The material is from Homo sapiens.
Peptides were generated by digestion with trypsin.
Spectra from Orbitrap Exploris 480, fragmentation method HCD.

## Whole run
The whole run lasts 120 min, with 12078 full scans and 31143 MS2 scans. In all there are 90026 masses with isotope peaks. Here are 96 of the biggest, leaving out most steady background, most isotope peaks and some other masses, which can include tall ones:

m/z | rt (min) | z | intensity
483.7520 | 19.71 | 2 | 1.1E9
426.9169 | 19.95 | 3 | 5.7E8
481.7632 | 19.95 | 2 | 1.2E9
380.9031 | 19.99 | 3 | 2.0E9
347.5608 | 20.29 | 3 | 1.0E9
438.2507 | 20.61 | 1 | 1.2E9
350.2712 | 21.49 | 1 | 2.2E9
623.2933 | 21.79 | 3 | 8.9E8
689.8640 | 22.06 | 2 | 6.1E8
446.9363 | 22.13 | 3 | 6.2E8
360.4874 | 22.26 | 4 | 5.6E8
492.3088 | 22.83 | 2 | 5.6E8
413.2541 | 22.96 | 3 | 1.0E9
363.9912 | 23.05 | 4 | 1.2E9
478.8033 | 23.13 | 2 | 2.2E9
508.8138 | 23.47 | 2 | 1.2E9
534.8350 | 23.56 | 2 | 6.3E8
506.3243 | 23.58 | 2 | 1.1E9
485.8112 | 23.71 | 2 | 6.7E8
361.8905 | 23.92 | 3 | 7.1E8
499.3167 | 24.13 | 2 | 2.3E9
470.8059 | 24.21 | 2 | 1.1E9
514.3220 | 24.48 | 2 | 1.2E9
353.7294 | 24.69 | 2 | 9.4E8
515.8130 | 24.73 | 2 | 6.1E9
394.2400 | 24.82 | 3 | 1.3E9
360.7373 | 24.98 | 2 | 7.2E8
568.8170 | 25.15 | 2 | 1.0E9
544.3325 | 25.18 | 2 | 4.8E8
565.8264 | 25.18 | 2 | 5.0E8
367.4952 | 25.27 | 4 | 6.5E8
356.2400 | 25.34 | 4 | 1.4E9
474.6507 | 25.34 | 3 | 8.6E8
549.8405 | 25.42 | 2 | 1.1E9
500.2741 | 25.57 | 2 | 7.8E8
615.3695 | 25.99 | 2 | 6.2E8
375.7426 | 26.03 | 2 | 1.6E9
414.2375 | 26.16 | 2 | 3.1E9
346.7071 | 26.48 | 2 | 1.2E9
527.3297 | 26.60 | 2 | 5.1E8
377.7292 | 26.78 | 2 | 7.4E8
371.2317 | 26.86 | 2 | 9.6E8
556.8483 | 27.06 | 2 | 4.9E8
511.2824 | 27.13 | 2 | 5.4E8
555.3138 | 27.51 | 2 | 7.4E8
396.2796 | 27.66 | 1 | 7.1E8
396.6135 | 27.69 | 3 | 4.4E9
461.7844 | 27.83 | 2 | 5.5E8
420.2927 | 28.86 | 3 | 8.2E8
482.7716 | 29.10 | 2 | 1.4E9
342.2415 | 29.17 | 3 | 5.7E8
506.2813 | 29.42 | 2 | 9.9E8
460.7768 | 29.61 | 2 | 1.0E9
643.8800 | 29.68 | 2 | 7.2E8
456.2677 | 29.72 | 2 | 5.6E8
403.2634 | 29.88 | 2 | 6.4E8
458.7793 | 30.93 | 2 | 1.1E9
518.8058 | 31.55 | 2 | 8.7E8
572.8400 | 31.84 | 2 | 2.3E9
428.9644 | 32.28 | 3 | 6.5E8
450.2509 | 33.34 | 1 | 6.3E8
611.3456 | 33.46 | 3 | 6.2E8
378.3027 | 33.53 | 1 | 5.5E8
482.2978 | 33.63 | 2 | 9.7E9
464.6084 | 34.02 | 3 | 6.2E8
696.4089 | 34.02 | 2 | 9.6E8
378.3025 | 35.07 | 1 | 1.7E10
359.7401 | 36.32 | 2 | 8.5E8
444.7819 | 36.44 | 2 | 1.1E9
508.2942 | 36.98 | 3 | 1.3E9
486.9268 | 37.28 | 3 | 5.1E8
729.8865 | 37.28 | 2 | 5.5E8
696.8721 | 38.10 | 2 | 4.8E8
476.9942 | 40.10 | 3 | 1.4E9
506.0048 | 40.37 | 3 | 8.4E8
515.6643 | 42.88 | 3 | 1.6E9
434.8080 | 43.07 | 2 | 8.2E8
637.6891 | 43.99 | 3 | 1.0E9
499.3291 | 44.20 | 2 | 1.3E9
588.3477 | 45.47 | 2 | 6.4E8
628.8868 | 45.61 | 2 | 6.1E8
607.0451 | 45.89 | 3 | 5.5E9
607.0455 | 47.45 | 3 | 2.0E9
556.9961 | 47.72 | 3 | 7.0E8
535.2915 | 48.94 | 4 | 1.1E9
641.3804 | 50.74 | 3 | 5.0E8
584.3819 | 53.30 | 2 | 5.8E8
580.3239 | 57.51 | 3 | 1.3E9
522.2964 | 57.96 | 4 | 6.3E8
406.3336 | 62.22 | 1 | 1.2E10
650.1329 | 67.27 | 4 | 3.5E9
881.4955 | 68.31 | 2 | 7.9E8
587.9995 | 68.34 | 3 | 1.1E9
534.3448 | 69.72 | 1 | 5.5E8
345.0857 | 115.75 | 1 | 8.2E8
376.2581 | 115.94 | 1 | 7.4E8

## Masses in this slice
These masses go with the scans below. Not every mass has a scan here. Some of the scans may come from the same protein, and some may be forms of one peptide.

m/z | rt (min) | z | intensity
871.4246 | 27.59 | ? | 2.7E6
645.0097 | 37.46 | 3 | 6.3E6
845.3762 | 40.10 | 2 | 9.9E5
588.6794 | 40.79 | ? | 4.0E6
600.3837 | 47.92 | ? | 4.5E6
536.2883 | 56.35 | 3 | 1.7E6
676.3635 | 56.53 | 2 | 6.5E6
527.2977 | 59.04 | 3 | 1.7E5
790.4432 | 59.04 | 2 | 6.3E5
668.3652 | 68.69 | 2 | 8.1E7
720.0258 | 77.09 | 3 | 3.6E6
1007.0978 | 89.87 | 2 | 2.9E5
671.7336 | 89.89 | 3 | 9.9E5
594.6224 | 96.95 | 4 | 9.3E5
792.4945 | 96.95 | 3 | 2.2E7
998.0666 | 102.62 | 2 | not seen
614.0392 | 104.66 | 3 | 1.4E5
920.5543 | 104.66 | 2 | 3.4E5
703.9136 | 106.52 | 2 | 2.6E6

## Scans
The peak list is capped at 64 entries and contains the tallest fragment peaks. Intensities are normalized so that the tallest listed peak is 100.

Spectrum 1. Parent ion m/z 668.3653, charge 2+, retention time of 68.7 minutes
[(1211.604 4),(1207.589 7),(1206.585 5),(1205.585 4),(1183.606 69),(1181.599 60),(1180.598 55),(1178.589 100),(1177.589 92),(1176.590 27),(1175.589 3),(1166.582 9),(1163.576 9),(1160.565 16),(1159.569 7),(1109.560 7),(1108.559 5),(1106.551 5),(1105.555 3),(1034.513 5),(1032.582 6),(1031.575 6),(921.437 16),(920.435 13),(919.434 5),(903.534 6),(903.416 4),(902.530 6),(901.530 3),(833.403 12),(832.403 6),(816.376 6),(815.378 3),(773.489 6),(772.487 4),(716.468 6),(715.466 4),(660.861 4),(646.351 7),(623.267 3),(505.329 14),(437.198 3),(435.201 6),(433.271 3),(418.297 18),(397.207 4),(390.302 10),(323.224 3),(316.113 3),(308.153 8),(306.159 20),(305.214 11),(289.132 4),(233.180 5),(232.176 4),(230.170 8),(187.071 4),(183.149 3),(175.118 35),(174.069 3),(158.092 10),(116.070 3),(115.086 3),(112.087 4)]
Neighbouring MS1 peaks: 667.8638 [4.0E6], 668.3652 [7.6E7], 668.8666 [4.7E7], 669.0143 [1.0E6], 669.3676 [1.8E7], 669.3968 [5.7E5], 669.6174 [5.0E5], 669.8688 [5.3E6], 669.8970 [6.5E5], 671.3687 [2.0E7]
Leading candidate: [TMTpro]-LSPLGEEMR, 99%
Ions assigned:
[(1211.604 4) = unknown,(1207.589 7) = unknown,(1206.585 5) = unknown,(1205.585 4) = unknown,(1183.606 69) = unknown,(1181.599 60) = unknown,(1180.598 55) = unknown,(1178.589 100) = unknown,(1177.589 92) = unknown,(1176.590 27) = unknown,(1175.589 3) = unknown,(1166.582 9) = unknown,(1163.576 9) = unknown,(1160.565 16) = unknown,(1159.569 7) = unknown,(1109.560 7) = unknown,(1108.559 5) = unknown,(1106.551 5) = unknown,(1105.555 3) = unknown,(1034.513 5) = unknown,(1032.582 6) = unknown,(1031.575 6) = unknown,(921.437 16) = unknown,(920.435 13) = unknown,(919.434 5) = unknown,(903.534 6) = unknown,(903.416 4) = unknown,(902.530 6) = unknown,(901.530 3) = b6,(833.403 12) = unknown,(832.403 6) = unknown,(816.376 6) = unknown,(815.378 3) = unknown,(773.489 6) = unknown,(772.487 4) = b5,(716.468 6) = unknown,(715.466 4) = b4,(660.861 4) = unknown,(646.351 7) = unknown,(623.267 3) = unknown,(505.329 14) = b2,(437.198 3) = unknown,(435.201 6) = y3,(433.271 3) = unknown,(418.297 18) = b1,(397.207 4) = unknown,(390.302 10) = a1,(323.224 3) = unknown,(316.113 3) = unknown,(308.153 8) = unknown,(306.159 20) = y2,(305.214 11) = tag ion,(289.132 4) = y2-NH3,(233.180 5) = unknown,(232.176 4) = unknown,(230.170 8) = unknown,(187.071 4) = unknown,(183.149 3) = unknown,(175.118 35) = y1,(174.069 3) = unknown,(158.092 10) = y1-NH3,(116.070 3) = unknown,(115.086 3) = unknown,(112.087 4) = R-NH3 immonium]

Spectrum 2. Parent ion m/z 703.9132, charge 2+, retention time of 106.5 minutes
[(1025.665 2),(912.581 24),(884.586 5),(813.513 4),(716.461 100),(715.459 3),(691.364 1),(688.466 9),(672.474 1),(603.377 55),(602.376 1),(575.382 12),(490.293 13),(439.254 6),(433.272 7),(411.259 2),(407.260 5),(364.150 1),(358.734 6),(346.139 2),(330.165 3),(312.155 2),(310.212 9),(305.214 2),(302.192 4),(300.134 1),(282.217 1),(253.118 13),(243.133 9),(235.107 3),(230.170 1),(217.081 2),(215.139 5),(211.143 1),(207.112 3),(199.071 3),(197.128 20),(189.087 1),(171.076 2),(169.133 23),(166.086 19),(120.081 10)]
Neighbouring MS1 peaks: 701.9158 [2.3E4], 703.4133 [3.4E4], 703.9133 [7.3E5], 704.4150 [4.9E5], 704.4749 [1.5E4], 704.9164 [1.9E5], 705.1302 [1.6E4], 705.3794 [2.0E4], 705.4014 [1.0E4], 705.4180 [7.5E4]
Leading candidate: [TMTpro]-QGLLPVLESF, 99%
Ions assigned:
[(1025.665 2) = b7,(912.581 24) = b6,(884.586 5) = a6,(813.513 4) = b5,(716.461 100) = b4,(715.459 3) = unknown,(691.364 1) = y6,(688.466 9) = a4,(672.474 1) = unknown,(603.377 55) = b3,(602.376 1) = unknown,(575.382 12) = a3,(490.293 13) = b2,(439.254 6) = PVLE internal,(433.272 7) = b1,(411.259 2) = unknown,(407.260 5) = unknown,(364.150 1) = y3-H2O,(358.734 6) = unknown,(346.139 2) = unknown,(330.165 3) = LES internal,(312.155 2) = LES-H2O internal,(310.212 9) = LPV internal,(305.214 2) = tag ion,(302.192 4) = unknown,(300.134 1) = unknown,(282.217 1) = unknown,(253.118 13) = y2,(243.133 9) = LE internal,(235.107 3) = y2-H2O,(230.170 1) = unknown,(217.081 2) = ES internal,(215.139 5) = LE-CO internal,(211.143 1) = LP internal,(207.112 3) = unknown,(199.071 3) = ES-H2O internal,(197.128 20) = PV internal,(189.087 1) = ES-CO internal,(171.076 2) = unknown,(169.133 23) = PV-CO internal,(166.086 19) = y1,(120.081 10) = F immonium]

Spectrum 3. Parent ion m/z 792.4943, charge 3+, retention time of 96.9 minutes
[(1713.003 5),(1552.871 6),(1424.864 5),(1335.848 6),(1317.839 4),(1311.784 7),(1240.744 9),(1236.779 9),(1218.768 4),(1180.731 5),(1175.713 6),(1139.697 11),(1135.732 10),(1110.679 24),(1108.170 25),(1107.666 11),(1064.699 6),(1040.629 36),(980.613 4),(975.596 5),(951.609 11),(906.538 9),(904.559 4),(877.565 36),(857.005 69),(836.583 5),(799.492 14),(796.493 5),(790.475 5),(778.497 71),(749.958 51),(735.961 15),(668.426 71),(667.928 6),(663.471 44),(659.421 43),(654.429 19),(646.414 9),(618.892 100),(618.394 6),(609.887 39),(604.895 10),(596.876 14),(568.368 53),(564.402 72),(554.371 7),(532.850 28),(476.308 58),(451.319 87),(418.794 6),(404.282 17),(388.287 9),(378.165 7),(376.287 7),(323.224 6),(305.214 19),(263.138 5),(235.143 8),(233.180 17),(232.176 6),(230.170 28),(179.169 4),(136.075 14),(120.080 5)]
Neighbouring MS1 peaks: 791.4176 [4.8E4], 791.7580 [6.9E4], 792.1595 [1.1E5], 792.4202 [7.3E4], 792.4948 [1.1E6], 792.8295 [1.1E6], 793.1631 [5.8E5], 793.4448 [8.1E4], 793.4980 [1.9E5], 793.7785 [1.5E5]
Leading candidate: [TMTpro]-VK[TMTpro]DLATVYVDVLK[TMTpro], 99%
Ions assigned:
[(1713.003 5) = b10,(1552.871 6) = unknown,(1424.864 5) = y10,(1335.848 6) = b7,(1317.839 4) = b7-H2O,(1311.784 7) = y9,(1240.744 9) = y8,(1236.779 9) = b6,(1218.768 4) = b6-H2O,(1180.731 5) = unknown,(1175.713 6) = unknown,(1139.697 11) = y7,(1135.732 10) = b5,(1110.679 24) = unknown,(1108.170 25) = unknown,(1107.666 11) = unknown,(1064.699 6) = b4,(1040.629 36) = y6,(980.613 4) = unknown,(975.596 5) = unknown,(951.609 11) = b3,(906.538 9) = b11++,(904.559 4) = unknown,(877.565 36) = y5,(857.005 69) = b10++,(836.583 5) = b2,(799.492 14) = b9++,(796.493 5) = unknown,(790.475 5) = unknown,(778.497 71) = y4,(749.958 51) = b8++,(735.961 15) = unknown,(668.426 71) = b7++,(667.928 6) = unknown,(663.471 44) = y3,(659.421 43) = b7-H2O++,(654.429 19) = unknown,(646.414 9) = unknown,(618.892 100) = b6++,(618.394 6) = unknown,(609.887 39) = b6-H2O++,(604.895 10) = unknown,(596.876 14) = unknown,(568.368 53) = b5++,(564.402 72) = y2,(554.371 7) = unknown,(532.850 28) = b4++,(476.308 58) = b3++,(451.319 87) = y1,(418.794 6) = b2++,(404.282 17) = b1,(388.287 9) = unknown,(378.165 7) = YVD internal,(376.287 7) = a1,(323.224 6) = unknown,(305.214 19) = tag ion,(263.138 5) = VY internal,(235.143 8) = VY-CO internal,(233.180 17) = unknown,(232.176 6) = unknown,(230.170 28) = unknown,(179.169 4) = unknown,(136.075 14) = Y immonium,(120.080 5) = unknown]

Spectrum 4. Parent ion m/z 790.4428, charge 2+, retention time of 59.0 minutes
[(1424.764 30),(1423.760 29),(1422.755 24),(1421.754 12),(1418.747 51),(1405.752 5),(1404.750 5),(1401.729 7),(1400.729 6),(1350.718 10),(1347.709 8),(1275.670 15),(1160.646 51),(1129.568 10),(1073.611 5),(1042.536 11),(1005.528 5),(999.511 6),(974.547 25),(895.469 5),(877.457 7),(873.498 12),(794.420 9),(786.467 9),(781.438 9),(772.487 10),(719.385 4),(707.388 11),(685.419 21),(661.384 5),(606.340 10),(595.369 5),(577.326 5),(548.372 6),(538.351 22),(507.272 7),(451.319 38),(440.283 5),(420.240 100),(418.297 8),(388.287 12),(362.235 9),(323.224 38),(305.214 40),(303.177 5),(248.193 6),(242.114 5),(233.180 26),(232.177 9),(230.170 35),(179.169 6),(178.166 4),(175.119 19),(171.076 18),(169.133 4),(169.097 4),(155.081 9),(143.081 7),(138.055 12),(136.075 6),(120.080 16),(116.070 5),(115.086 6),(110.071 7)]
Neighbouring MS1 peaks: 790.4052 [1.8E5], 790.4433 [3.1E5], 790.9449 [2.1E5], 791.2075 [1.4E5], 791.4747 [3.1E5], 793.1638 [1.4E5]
Leading candidate: [TMTpro]-DSVTSTFSK[TMTpro], 99%
Ions assigned:
[(1424.764 30) = unknown,(1423.760 29) = unknown,(1422.755 24) = unknown,(1421.754 12) = unknown,(1418.747 51) = unknown,(1405.752 5) = unknown,(1404.750 5) = unknown,(1401.729 7) = unknown,(1400.729 6) = unknown,(1350.718 10) = unknown,(1347.709 8) = unknown,(1275.670 15) = unknown,(1160.646 51) = y8,(1129.568 10) = b8,(1073.611 5) = y7,(1042.536 11) = b7,(1005.528 5) = unknown,(999.511 6) = unknown,(974.547 25) = y6,(895.469 5) = b6,(877.457 7) = b6-H2O,(873.498 12) = y5,(794.420 9) = b5,(786.467 9) = y4,(781.438 9) = precursor-H2O++,(772.487 10) = unknown,(719.385 4) = unknown,(707.388 11) = b4,(685.419 21) = y3,(661.384 5) = unknown,(606.340 10) = b3,(595.369 5) = unknown,(577.326 5) = unknown,(548.372 6) = unknown,(538.351 22) = y2,(507.272 7) = b2,(451.319 38) = y1,(440.283 5) = unknown,(420.240 100) = b1,(418.297 8) = unknown,(388.287 12) = unknown,(362.235 9) = unknown,(323.224 38) = unknown,(305.214 40) = tag ion,(303.177 5) = unknown,(248.193 6) = unknown,(242.114 5) = unknown,(233.180 26) = unknown,(232.177 9) = unknown,(230.170 35) = unknown,(179.169 6) = unknown,(178.166 4) = unknown,(175.119 19) = unknown,(171.076 18) = unknown,(169.133 4) = unknown,(169.097 4) = unknown,(155.081 9) = unknown,(143.081 7) = unknown,(138.055 12) = unknown,(136.075 6) = unknown,(120.080 16) = F immonium,(116.070 5) = unknown,(115.086 6) = unknown,(110.071 7) = unknown]

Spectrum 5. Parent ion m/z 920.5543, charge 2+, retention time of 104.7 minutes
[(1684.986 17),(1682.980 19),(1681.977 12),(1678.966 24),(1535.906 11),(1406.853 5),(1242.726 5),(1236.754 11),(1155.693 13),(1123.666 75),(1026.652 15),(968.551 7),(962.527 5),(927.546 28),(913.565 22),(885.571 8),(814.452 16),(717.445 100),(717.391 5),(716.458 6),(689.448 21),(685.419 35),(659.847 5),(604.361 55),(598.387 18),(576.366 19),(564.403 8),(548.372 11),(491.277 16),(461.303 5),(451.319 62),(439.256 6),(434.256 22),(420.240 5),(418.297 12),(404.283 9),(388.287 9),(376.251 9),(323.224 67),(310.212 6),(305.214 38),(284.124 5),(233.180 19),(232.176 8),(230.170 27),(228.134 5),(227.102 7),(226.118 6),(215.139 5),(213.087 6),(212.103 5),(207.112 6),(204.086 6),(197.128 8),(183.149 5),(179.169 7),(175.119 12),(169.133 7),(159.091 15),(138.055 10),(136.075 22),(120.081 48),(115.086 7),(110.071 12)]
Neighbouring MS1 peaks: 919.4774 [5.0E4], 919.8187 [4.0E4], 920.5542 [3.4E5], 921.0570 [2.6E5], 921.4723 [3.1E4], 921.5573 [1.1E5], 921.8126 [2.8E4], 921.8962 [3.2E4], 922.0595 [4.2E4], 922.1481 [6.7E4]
Leading candidate: [TMTpro]-Q[Deamidated]GLLPVLESFK[TMTpro], 99%
Ions assigned:
[(1684.986 17) = unknown,(1682.980 19) = unknown,(1681.977 12) = unknown,(1678.966 24) = unknown,(1535.906 11) = unknown,(1406.853 5) = y10,(1242.726 5) = b9,(1236.754 11) = y8,(1155.693 13) = b8,(1123.666 75) = y7,(1026.652 15) = b7,(968.551 7) = unknown,(962.527 5) = unknown,(927.546 28) = y5,(913.565 22) = b6,(885.571 8) = a6,(814.452 16) = unknown,(717.445 100) = b4,(717.391 5) = unknown,(716.458 6) = unknown,(689.448 21) = a4,(685.419 35) = y3,(659.847 5) = unknown,(604.361 55) = b3,(598.387 18) = y2,(576.366 19) = a3,(564.403 8) = unknown,(548.372 11) = unknown,(491.277 16) = b2,(461.303 5) = unknown,(451.319 62) = y1,(439.256 6) = PVLE internal,(434.256 22) = b1,(420.240 5) = unknown,(418.297 12) = unknown,(404.283 9) = unknown,(388.287 9) = unknown,(376.251 9) = unknown,(323.224 67) = unknown,(310.212 6) = LPV internal,(305.214 38) = tag ion,(284.124 5) = unknown,(233.180 19) = unknown,(232.176 8) = unknown,(230.170 27) = unknown,(228.134 5) = unknown,(227.102 7) = unknown,(226.118 6) = unknown,(215.139 5) = unknown,(213.087 6) = unknown,(212.103 5) = unknown,(207.112 6) = unknown,(204.086 6) = unknown,(197.128 8) = PV internal,(183.149 5) = unknown,(179.169 7) = unknown,(175.119 12) = unknown,(169.133 7) = PV-CO internal,(159.091 15) = unknown,(138.055 10) = unknown,(136.075 22) = unknown,(120.081 48) = F immonium,(115.086 7) = unknown,(110.071 12) = unknown]

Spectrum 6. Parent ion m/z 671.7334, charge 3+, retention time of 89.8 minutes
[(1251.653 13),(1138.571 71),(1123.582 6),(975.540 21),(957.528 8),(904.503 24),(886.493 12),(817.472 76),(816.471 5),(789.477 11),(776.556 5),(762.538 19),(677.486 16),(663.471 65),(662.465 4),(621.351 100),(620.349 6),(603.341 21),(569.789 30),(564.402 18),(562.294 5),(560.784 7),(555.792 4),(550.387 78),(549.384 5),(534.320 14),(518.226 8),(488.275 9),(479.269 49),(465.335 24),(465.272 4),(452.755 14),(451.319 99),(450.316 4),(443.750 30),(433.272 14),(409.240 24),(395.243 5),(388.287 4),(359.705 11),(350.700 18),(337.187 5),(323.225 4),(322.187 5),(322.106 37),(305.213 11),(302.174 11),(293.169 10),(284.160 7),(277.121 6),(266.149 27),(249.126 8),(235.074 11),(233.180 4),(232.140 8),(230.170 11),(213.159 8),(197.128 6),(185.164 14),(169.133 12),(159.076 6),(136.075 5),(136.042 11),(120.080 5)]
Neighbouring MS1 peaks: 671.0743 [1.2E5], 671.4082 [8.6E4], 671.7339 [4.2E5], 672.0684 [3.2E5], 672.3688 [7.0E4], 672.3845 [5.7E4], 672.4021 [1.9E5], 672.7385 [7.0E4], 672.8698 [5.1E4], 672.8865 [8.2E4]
Leading candidate: [TMTpro]-QTSPVSAM[Dioxidation]LVLVK[TMTpro], 90%
Ions assigned:
[(1251.653 13) = b9,(1138.571 71) = b8,(1123.582 6) = unknown,(975.540 21) = b7,(957.528 8) = b7-H2O,(904.503 24) = b6,(886.493 12) = b6-H2O,(817.472 76) = b5,(816.471 5) = unknown,(789.477 11) = a5,(776.556 5) = unknown,(762.538 19) = y4,(677.486 16) = unknown,(663.471 65) = y3,(662.465 4) = unknown,(621.351 100) = b3,(620.349 6) = unknown,(603.341 21) = b3-H2O,(569.789 30) = unknown,(564.402 18) = unknown,(562.294 5) = unknown,(560.784 7) = unknown,(555.792 4) = unknown,(550.387 78) = y2,(549.384 5) = unknown,(534.320 14) = b2,(518.226 8) = PVSAM[Dioxidation] internal,(488.275 9) = unknown,(479.269 49) = unknown,(465.335 24) = unknown,(465.272 4) = unknown,(452.755 14) = unknown,(451.319 99) = y1,(450.316 4) = unknown,(443.750 30) = unknown,(433.272 14) = b1,(409.240 24) = unknown,(395.243 5) = unknown,(388.287 4) = unknown,(359.705 11) = unknown,(350.700 18) = unknown,(337.187 5) = unknown,(323.225 4) = unknown,(322.187 5) = unknown,(322.106 37) = SAM[Dioxidation] internal,(305.213 11) = tag ion,(302.174 11) = unknown,(293.169 10) = unknown,(284.160 7) = SPV internal,(277.121 6) = M[Dioxidation]L internal,(266.149 27) = SPV-H2O internal,(249.126 8) = M[Dioxidation]L-CO internal,(235.074 11) = AM[Dioxidation] internal,(233.180 4) = unknown,(232.140 8) = unknown,(230.170 11) = unknown,(213.159 8) = LV internal,(197.128 6) = PV internal,(185.164 14) = LV-CO internal,(169.133 12) = PV-CO internal,(159.076 6) = SA internal,(136.075 5) = unknown,(136.042 11) = unknown,(120.080 5) = unknown]

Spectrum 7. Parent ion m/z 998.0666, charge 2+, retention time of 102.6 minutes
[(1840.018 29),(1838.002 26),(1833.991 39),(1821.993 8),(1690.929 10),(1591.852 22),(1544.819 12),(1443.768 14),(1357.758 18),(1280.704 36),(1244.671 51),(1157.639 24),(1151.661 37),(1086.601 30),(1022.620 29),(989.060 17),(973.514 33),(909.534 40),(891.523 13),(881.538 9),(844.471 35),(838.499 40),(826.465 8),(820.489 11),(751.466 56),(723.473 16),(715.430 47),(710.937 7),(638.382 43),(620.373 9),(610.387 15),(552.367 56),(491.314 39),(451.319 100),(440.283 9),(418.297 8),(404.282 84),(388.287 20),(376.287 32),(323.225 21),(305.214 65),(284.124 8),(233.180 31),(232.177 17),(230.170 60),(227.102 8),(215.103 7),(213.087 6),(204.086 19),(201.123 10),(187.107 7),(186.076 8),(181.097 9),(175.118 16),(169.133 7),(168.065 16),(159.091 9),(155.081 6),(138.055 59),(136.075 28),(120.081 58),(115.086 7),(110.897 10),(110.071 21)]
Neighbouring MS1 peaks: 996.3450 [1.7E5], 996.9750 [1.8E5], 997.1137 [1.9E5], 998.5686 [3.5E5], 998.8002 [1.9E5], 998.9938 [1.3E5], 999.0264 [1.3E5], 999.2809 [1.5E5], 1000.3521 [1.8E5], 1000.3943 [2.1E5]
Leading candidate: [TMTpro]-VSFLSALEEYTK[TMTpro], 99%
Ions assigned:
[(1840.018 29) = unknown,(1838.002 26) = unknown,(1833.991 39) = unknown,(1821.993 8) = unknown,(1690.929 10) = unknown,(1591.852 22) = y11,(1544.819 12) = b11,(1443.768 14) = b10,(1357.758 18) = y9,(1280.704 36) = b9,(1244.671 51) = y8,(1157.639 24) = y7,(1151.661 37) = b8,(1086.601 30) = y6,(1022.620 29) = b7,(989.060 17) = precursor-H2O++,(973.514 33) = y5,(909.534 40) = b6,(891.523 13) = b6-H2O,(881.538 9) = a6,(844.471 35) = y4,(838.499 40) = b5,(826.465 8) = y4-H2O,(820.489 11) = b5-H2O,(751.466 56) = b4,(723.473 16) = a4,(715.430 47) = y3,(710.937 7) = unknown,(638.382 43) = b3,(620.373 9) = b3-H2O,(610.387 15) = a3,(552.367 56) = y2,(491.314 39) = b2,(451.319 100) = y1,(440.283 9) = unknown,(418.297 8) = unknown,(404.282 84) = b1,(388.287 20) = unknown,(376.287 32) = a1,(323.225 21) = unknown,(305.214 65) = tag ion,(284.124 8) = unknown,(233.180 31) = unknown,(232.177 17) = unknown,(230.170 60) = unknown,(227.102 8) = unknown,(215.103 7) = unknown,(213.087 6) = unknown,(204.086 19) = unknown,(201.123 10) = LS internal,(187.107 7) = unknown,(186.076 8) = unknown,(181.097 9) = unknown,(175.118 16) = unknown,(169.133 7) = unknown,(168.065 16) = unknown,(159.091 9) = unknown,(155.081 6) = unknown,(138.055 59) = unknown,(136.075 28) = Y immonium,(120.081 58) = F immonium,(115.086 7) = unknown,(110.897 10) = unknown,(110.071 21) = unknown]

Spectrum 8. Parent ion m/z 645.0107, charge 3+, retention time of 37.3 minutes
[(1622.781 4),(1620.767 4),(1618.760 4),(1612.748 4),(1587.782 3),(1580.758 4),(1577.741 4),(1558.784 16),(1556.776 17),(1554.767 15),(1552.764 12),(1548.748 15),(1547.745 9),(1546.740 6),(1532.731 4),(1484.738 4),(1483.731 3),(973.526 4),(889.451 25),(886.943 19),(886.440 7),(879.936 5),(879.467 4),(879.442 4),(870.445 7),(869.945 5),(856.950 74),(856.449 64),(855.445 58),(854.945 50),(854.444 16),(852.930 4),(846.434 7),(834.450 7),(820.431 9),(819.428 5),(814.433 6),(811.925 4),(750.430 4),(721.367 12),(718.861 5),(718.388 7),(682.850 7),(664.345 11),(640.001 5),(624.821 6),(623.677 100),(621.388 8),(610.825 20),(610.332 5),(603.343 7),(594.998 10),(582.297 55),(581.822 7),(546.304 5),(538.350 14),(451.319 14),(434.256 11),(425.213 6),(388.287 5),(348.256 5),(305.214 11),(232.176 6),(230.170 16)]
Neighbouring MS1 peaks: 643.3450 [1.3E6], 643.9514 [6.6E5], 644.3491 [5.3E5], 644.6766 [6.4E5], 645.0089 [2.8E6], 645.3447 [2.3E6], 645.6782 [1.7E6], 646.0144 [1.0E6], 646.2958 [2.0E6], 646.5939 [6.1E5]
Leading candidate: [TMTpro]-ETEGLRQ[Deamidated]EM[Oxidation]SK[TMTpro], 90%
Ions assigned:
[(1622.781 4) = unknown,(1620.767 4) = unknown,(1618.760 4) = unknown,(1612.748 4) = unknown,(1587.782 3) = unknown,(1580.758 4) = unknown,(1577.741 4) = unknown,(1558.784 16) = unknown,(1556.776 17) = unknown,(1554.767 15) = unknown,(1552.764 12) = unknown,(1548.748 15) = unknown,(1547.745 9) = unknown,(1546.740 6) = unknown,(1532.731 4) = unknown,(1484.738 4) = unknown,(1483.731 3) = unknown,(973.526 4) = b6-NH3,(889.451 25) = unknown,(886.943 19) = unknown,(886.440 7) = unknown,(879.936 5) = unknown,(879.467 4) = y5-CH4SO,(879.442 4) = unknown,(870.445 7) = unknown,(869.945 5) = unknown,(856.950 74) = unknown,(856.449 64) = unknown,(855.445 58) = unknown,(854.945 50) = unknown,(854.444 16) = unknown,(852.930 4) = unknown,(846.434 7) = unknown,(834.450 7) = b5,(820.431 9) = unknown,(819.428 5) = unknown,(814.433 6) = y4,(811.925 4) = unknown,(750.430 4) = y4-CH4SO,(721.367 12) = b4,(718.861 5) = unknown,(718.388 7) = unknown,(682.850 7) = unknown,(664.345 11) = b3,(640.001 5) = unknown,(624.821 6) = b8++,(623.677 100) = precursor-CH4SO+++,(621.388 8) = y3-CH4SO,(610.825 20) = unknown,(610.332 5) = unknown,(603.343 7) = unknown,(594.998 10) = unknown,(582.297 55) = unknown,(581.822 7) = unknown,(546.304 5) = unknown,(538.350 14) = y2,(451.319 14) = y1,(434.256 11) = b1,(425.213 6) = unknown,(388.287 5) = unknown,(348.256 5) = unknown,(305.214 11) = tag ion,(232.176 6) = unknown,(230.170 16) = unknown]

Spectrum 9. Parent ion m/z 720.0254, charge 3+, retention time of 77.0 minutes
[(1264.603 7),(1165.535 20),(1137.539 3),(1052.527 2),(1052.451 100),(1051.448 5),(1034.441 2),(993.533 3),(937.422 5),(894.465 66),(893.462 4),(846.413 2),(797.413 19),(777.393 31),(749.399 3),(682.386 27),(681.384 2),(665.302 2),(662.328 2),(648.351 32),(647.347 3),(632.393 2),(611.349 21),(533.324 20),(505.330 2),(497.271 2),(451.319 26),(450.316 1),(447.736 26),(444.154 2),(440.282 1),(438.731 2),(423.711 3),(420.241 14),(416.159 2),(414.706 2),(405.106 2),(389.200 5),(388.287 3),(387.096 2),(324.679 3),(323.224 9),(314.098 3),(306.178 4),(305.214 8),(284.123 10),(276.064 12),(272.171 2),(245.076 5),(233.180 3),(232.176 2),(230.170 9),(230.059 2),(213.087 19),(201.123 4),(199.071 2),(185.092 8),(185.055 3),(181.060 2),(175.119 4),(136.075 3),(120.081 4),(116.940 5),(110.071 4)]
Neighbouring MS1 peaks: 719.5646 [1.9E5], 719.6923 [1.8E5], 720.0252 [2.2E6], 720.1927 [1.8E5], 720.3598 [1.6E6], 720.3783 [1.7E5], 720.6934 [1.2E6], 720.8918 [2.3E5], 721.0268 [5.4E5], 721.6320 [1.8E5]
Leading candidate: [TMTpro]-DIDEC[Carbamidomethyl]DIVPDAC[Carbamidomethyl]K[TMTpro], 99%
Ions assigned:
[(1264.603 7) = b8,(1165.535 20) = b7,(1137.539 3) = a7,(1052.527 2) = unknown,(1052.451 100) = b6,(1051.448 5) = unknown,(1034.441 2) = b6-H2O,(993.533 3) = y6,(937.422 5) = b5,(894.465 66) = y5,(893.462 4) = unknown,(846.413 2) = unknown,(797.413 19) = y4,(777.393 31) = b4,(749.399 3) = a4,(682.386 27) = y3,(681.384 2) = unknown,(665.302 2) = unknown,(662.328 2) = unknown,(648.351 32) = b3,(647.347 3) = unknown,(632.393 2) = unknown,(611.349 21) = y2,(533.324 20) = b2,(505.330 2) = a2,(497.271 2) = y6++,(451.319 26) = y1,(450.316 1) = unknown,(447.736 26) = y5++,(444.154 2) = PDAC[Carbamidomethyl] internal,(440.282 1) = unknown,(438.731 2) = y5-H2O++,(423.711 3) = unknown,(420.241 14) = b1,(416.159 2) = unknown,(414.706 2) = unknown,(405.106 2) = DEC[Carbamidomethyl] internal,(389.200 5) = unknown,(388.287 3) = unknown,(387.096 2) = DEC[Carbamidomethyl]-H2O internal,(324.679 3) = unknown,(323.224 9) = unknown,(314.098 3) = unknown,(306.178 4) = y2++,(305.214 8) = tag ion,(284.123 10) = PDA internal,(276.064 12) = C[Carbamidomethyl]D internal,(272.171 2) = unknown,(245.076 5) = DE internal,(233.180 3) = unknown,(232.176 2) = unknown,(230.170 9) = unknown,(230.059 2) = unknown,(213.087 19) = PD internal,(201.123 4) = unknown,(199.071 2) = unknown,(185.092 8) = PD-CO internal,(185.055 3) = unknown,(181.060 2) = unknown,(175.119 4) = unknown,(136.075 3) = unknown,(120.081 4) = unknown,(116.940 5) = unknown,(110.071 4) = unknown]

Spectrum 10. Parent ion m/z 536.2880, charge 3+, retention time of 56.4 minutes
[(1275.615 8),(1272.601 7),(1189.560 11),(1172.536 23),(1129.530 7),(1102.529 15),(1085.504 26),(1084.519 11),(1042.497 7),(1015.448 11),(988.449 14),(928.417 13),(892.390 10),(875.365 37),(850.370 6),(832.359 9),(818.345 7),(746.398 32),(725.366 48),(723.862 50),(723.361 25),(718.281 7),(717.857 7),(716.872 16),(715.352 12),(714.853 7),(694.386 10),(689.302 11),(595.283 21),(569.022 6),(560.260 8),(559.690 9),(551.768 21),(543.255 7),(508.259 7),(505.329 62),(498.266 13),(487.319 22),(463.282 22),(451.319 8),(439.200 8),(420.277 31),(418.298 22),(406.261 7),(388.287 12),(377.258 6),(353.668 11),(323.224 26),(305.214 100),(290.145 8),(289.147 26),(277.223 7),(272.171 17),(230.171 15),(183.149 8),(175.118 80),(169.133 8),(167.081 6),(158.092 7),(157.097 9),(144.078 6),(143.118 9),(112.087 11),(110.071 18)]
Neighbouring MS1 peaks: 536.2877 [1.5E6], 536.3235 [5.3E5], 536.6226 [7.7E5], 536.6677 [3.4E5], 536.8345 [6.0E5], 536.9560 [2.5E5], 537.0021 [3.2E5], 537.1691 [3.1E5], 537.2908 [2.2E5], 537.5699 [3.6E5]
Compared with scan 1, this peptide measures about 271.13 Da heavier. The peaks in common include scan 1's b1, b2 and y1.
Leading candidate: [TMTpro]-LSPLGEEMRDR, 99%
Ions assigned:
[(1275.615 8) = unknown,(1272.601 7) = unknown,(1189.560 11) = y10,(1172.536 23) = y10-NH3,(1129.530 7) = unknown,(1102.529 15) = y9,(1085.504 26) = y9-NH3,(1084.519 11) = y9-H2O,(1042.497 7) = unknown,(1015.448 11) = unknown,(988.449 14) = y8-NH3,(928.417 13) = unknown,(892.390 10) = y7,(875.365 37) = y7-NH3,(850.370 6) = unknown,(832.359 9) = unknown,(818.345 7) = y6-NH3,(746.398 32) = unknown,(725.366 48) = unknown,(723.862 50) = unknown,(723.361 25) = unknown,(718.281 7) = unknown,(717.857 7) = unknown,(716.872 16) = b10++,(715.352 12) = unknown,(714.853 7) = unknown,(694.386 10) = unknown,(689.302 11) = y5-NH3,(595.283 21) = y10++,(569.022 6) = unknown,(560.260 8) = y4-NH3,(559.690 9) = unknown,(551.768 21) = y9++,(543.255 7) = y9-NH3++,(508.259 7) = unknown,(505.329 62) = b2,(498.266 13) = unknown,(487.319 22) = b2-H2O,(463.282 22) = unknown,(451.319 8) = unknown,(439.200 8) = unknown,(420.277 31) = unknown,(418.298 22) = b1,(406.261 7) = unknown,(388.287 12) = unknown,(377.258 6) = unknown,(353.668 11) = y5++,(323.224 26) = unknown,(305.214 100) = tag ion,(290.145 8) = y2,(289.147 26) = y4++,(277.223 7) = unknown,(272.171 17) = unknown,(230.171 15) = unknown,(183.149 8) = unknown,(175.118 80) = y1,(169.133 8) = unknown,(167.081 6) = unknown,(158.092 7) = y1-NH3,(157.097 9) = unknown,(144.078 6) = unknown,(143.118 9) = unknown,(112.087 11) = R-NH3 immonium,(110.071 18) = unknown]

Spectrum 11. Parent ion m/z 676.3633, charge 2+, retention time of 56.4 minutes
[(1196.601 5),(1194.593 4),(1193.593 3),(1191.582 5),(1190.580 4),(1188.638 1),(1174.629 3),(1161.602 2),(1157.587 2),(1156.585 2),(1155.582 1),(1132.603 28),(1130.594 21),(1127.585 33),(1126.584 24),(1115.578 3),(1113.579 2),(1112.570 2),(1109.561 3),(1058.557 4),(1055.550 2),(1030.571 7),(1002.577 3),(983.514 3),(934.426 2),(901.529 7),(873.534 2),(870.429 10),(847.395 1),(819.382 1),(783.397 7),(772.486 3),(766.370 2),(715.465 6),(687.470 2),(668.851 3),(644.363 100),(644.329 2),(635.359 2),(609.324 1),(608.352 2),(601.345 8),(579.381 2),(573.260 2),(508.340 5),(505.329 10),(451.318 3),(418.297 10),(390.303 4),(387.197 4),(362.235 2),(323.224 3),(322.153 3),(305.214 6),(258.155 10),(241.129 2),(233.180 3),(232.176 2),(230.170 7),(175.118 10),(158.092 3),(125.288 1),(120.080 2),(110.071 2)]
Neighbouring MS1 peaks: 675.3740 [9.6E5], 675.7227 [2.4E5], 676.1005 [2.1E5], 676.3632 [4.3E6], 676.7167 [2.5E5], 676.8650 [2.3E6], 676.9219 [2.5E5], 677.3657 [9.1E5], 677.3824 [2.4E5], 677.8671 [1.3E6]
Compared with scan 1, the neutral mass is about 16.00 Da heavier. Shared peaks include scan 1's b1, b2, b4, b5, b6 and y1. Moved by the same mass: that scan's y2 to 322.15.
Leading candidate: [TMTpro]-LSPLGEEM[Oxidation]R, 99%
Ions assigned:
[(1196.601 5) = unknown,(1194.593 4) = unknown,(1193.593 3) = unknown,(1191.582 5) = unknown,(1190.580 4) = unknown,(1188.638 1) = unknown,(1174.629 3) = unknown,(1161.602 2) = unknown,(1157.587 2) = unknown,(1156.585 2) = unknown,(1155.582 1) = unknown,(1132.603 28) = unknown,(1130.594 21) = unknown,(1127.585 33) = unknown,(1126.584 24) = unknown,(1115.578 3) = unknown,(1113.579 2) = unknown,(1112.570 2) = unknown,(1109.561 3) = unknown,(1058.557 4) = unknown,(1055.550 2) = unknown,(1030.571 7) = b7,(1002.577 3) = a7,(983.514 3) = unknown,(934.426 2) = y8,(901.529 7) = b6,(873.534 2) = a6,(870.429 10) = y8-CH4SO,(847.395 1) = y7,(819.382 1) = unknown,(783.397 7) = y7-CH4SO,(772.486 3) = b5,(766.370 2) = unknown,(715.465 6) = b4,(687.470 2) = a4,(668.851 3) = unknown,(644.363 100) = precursor-CH4SO++,(644.329 2) = unknown,(635.359 2) = unknown,(609.324 1) = unknown,(608.352 2) = unknown,(601.345 8) = unknown,(579.381 2) = unknown,(573.260 2) = y5-CH4SO,(508.340 5) = unknown,(505.329 10) = b2,(451.318 3) = unknown,(418.297 10) = b1,(390.303 4) = a1,(387.197 4) = y3-CH4SO,(362.235 2) = unknown,(323.224 3) = unknown,(322.153 3) = y2,(305.214 6) = tag ion,(258.155 10) = y2-CH4SO,(241.129 2) = unknown,(233.180 3) = unknown,(232.176 2) = unknown,(230.170 7) = unknown,(175.118 10) = y1,(158.092 3) = y1-NH3,(125.288 1) = unknown,(120.080 2) = unknown,(110.071 2) = unknown]

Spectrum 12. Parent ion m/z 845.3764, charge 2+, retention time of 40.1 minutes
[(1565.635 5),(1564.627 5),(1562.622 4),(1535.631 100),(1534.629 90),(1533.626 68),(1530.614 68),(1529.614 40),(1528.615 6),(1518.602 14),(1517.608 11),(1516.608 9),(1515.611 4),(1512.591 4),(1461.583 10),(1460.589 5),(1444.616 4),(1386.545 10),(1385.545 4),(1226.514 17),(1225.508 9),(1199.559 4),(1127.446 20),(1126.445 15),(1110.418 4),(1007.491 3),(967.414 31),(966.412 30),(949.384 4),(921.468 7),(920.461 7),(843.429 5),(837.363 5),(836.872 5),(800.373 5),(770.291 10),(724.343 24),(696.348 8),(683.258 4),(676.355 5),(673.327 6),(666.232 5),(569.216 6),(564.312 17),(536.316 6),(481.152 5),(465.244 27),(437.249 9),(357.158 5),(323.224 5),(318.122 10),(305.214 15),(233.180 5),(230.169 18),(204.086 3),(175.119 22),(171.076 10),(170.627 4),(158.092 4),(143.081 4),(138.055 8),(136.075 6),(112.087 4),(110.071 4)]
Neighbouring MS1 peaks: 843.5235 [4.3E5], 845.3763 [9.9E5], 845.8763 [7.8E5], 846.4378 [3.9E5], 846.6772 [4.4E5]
Leading candidate: [TMTpro]-C[Carbamidomethyl]VC[Carbamidomethyl]PVSNAM[Dioxidation]C[Carbamidomethyl]R, 90%
Ions assigned:
[(1565.635 5) = unknown,(1564.627 5) = unknown,(1562.622 4) = unknown,(1535.631 100) = unknown,(1534.629 90) = unknown,(1533.626 68) = unknown,(1530.614 68) = unknown,(1529.614 40) = unknown,(1528.615 6) = unknown,(1518.602 14) = unknown,(1517.608 11) = unknown,(1516.608 9) = unknown,(1515.611 4) = unknown,(1512.591 4) = unknown,(1461.583 10) = unknown,(1460.589 5) = unknown,(1444.616 4) = unknown,(1386.545 10) = unknown,(1385.545 4) = unknown,(1226.514 17) = unknown,(1225.508 9) = y10,(1199.559 4) = unknown,(1127.446 20) = y9 iso1,(1126.445 15) = y9,(1110.418 4) = unknown,(1007.491 3) = b6,(967.414 31) = y8 iso1,(966.412 30) = y8,(949.384 4) = y8-NH3,(921.468 7) = b5 iso1,(920.461 7) = b5,(843.429 5) = unknown,(837.363 5) = unknown,(836.872 5) = unknown,(800.373 5) = unknown,(770.291 10) = y6,(724.343 24) = b3,(696.348 8) = a3,(683.258 4) = y5,(676.355 5) = unknown,(673.327 6) = unknown,(666.232 5) = y5-NH3,(569.216 6) = y4,(564.312 17) = b2,(536.316 6) = a2,(481.152 5) = y3-NH3,(465.244 27) = b1,(437.249 9) = a1,(357.158 5) = VC[Carbamidomethyl]P internal,(323.224 5) = unknown,(318.122 10) = y2-NH3,(305.214 15) = tag ion,(233.180 5) = unknown,(230.169 18) = unknown,(204.086 3) = unknown,(175.119 22) = y1,(171.076 10) = unknown,(170.627 4) = unknown,(158.092 4) = y1-NH3,(143.081 4) = unknown,(138.055 8) = unknown,(136.075 6) = unknown,(112.087 4) = R-NH3 immonium,(110.071 4) = unknown]

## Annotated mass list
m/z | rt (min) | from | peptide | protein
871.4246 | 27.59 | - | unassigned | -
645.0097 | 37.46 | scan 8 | [TMTpro]-ETEGLRQ[Deamidated]EM[Oxidation]SK[TMTpro] | APOA1
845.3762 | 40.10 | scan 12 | [TMTpro]-C[Carbamidomethyl]VC[Carbamidomethyl]PVSNAM[Dioxidation]C[Carbamidomethyl]R | EFEMP1
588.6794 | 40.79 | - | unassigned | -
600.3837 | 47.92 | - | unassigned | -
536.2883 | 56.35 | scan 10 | [TMTpro]-LSPLGEEMRDR | APOA1
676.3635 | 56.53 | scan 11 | [TMTpro]-LSPLGEEM[Oxidation]R | APOA1
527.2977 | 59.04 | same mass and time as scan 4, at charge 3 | [TMTpro]-DSVTSTFSK[TMTpro] | APOA1
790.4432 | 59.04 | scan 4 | [TMTpro]-DSVTSTFSK[TMTpro] | APOA1
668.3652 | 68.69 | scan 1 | [TMTpro]-LSPLGEEMR | APOA1
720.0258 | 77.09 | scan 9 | [TMTpro]-DIDEC[Carbamidomethyl]DIVPDAC[Carbamidomethyl]K[TMTpro] | EFEMP1
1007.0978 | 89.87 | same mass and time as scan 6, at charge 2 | [TMTpro]-QTSPVSAM[Dioxidation]LVLVK[TMTpro] | EFEMP1
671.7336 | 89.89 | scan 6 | [TMTpro]-QTSPVSAM[Dioxidation]LVLVK[TMTpro] | EFEMP1
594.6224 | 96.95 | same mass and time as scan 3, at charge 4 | [TMTpro]-VK[TMTpro]DLATVYVDVLK[TMTpro] | APOA1
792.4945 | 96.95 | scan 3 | [TMTpro]-VK[TMTpro]DLATVYVDVLK[TMTpro] | APOA1
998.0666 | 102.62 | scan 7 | [TMTpro]-VSFLSALEEYTK[TMTpro] | APOA1
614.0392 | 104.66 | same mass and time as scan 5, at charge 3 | [TMTpro]-Q[Deamidated]GLLPVLESFK[TMTpro] | APOA1
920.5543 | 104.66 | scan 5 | [TMTpro]-Q[Deamidated]GLLPVLESFK[TMTpro] | APOA1
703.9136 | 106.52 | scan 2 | [TMTpro]-QGLLPVLESF | APOA1

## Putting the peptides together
- Scans 1, 2, 3, 4, 5, 7, 8, 10 and 11: 8 peptides of Apolipoprotein A-I (APOA1, P02647). These scans cover residues 35-47, 75-83, 102-112, 165-175 and 240-262 of its 267 residues.
- Scans 6, 9 and 12: 3 peptides of EGF-containing fibulin-like extracellular matrix protein 1 (EFEMP1, Q12805). These scans cover residues 44-56, 377-387 and 441-453 of its 493 residues.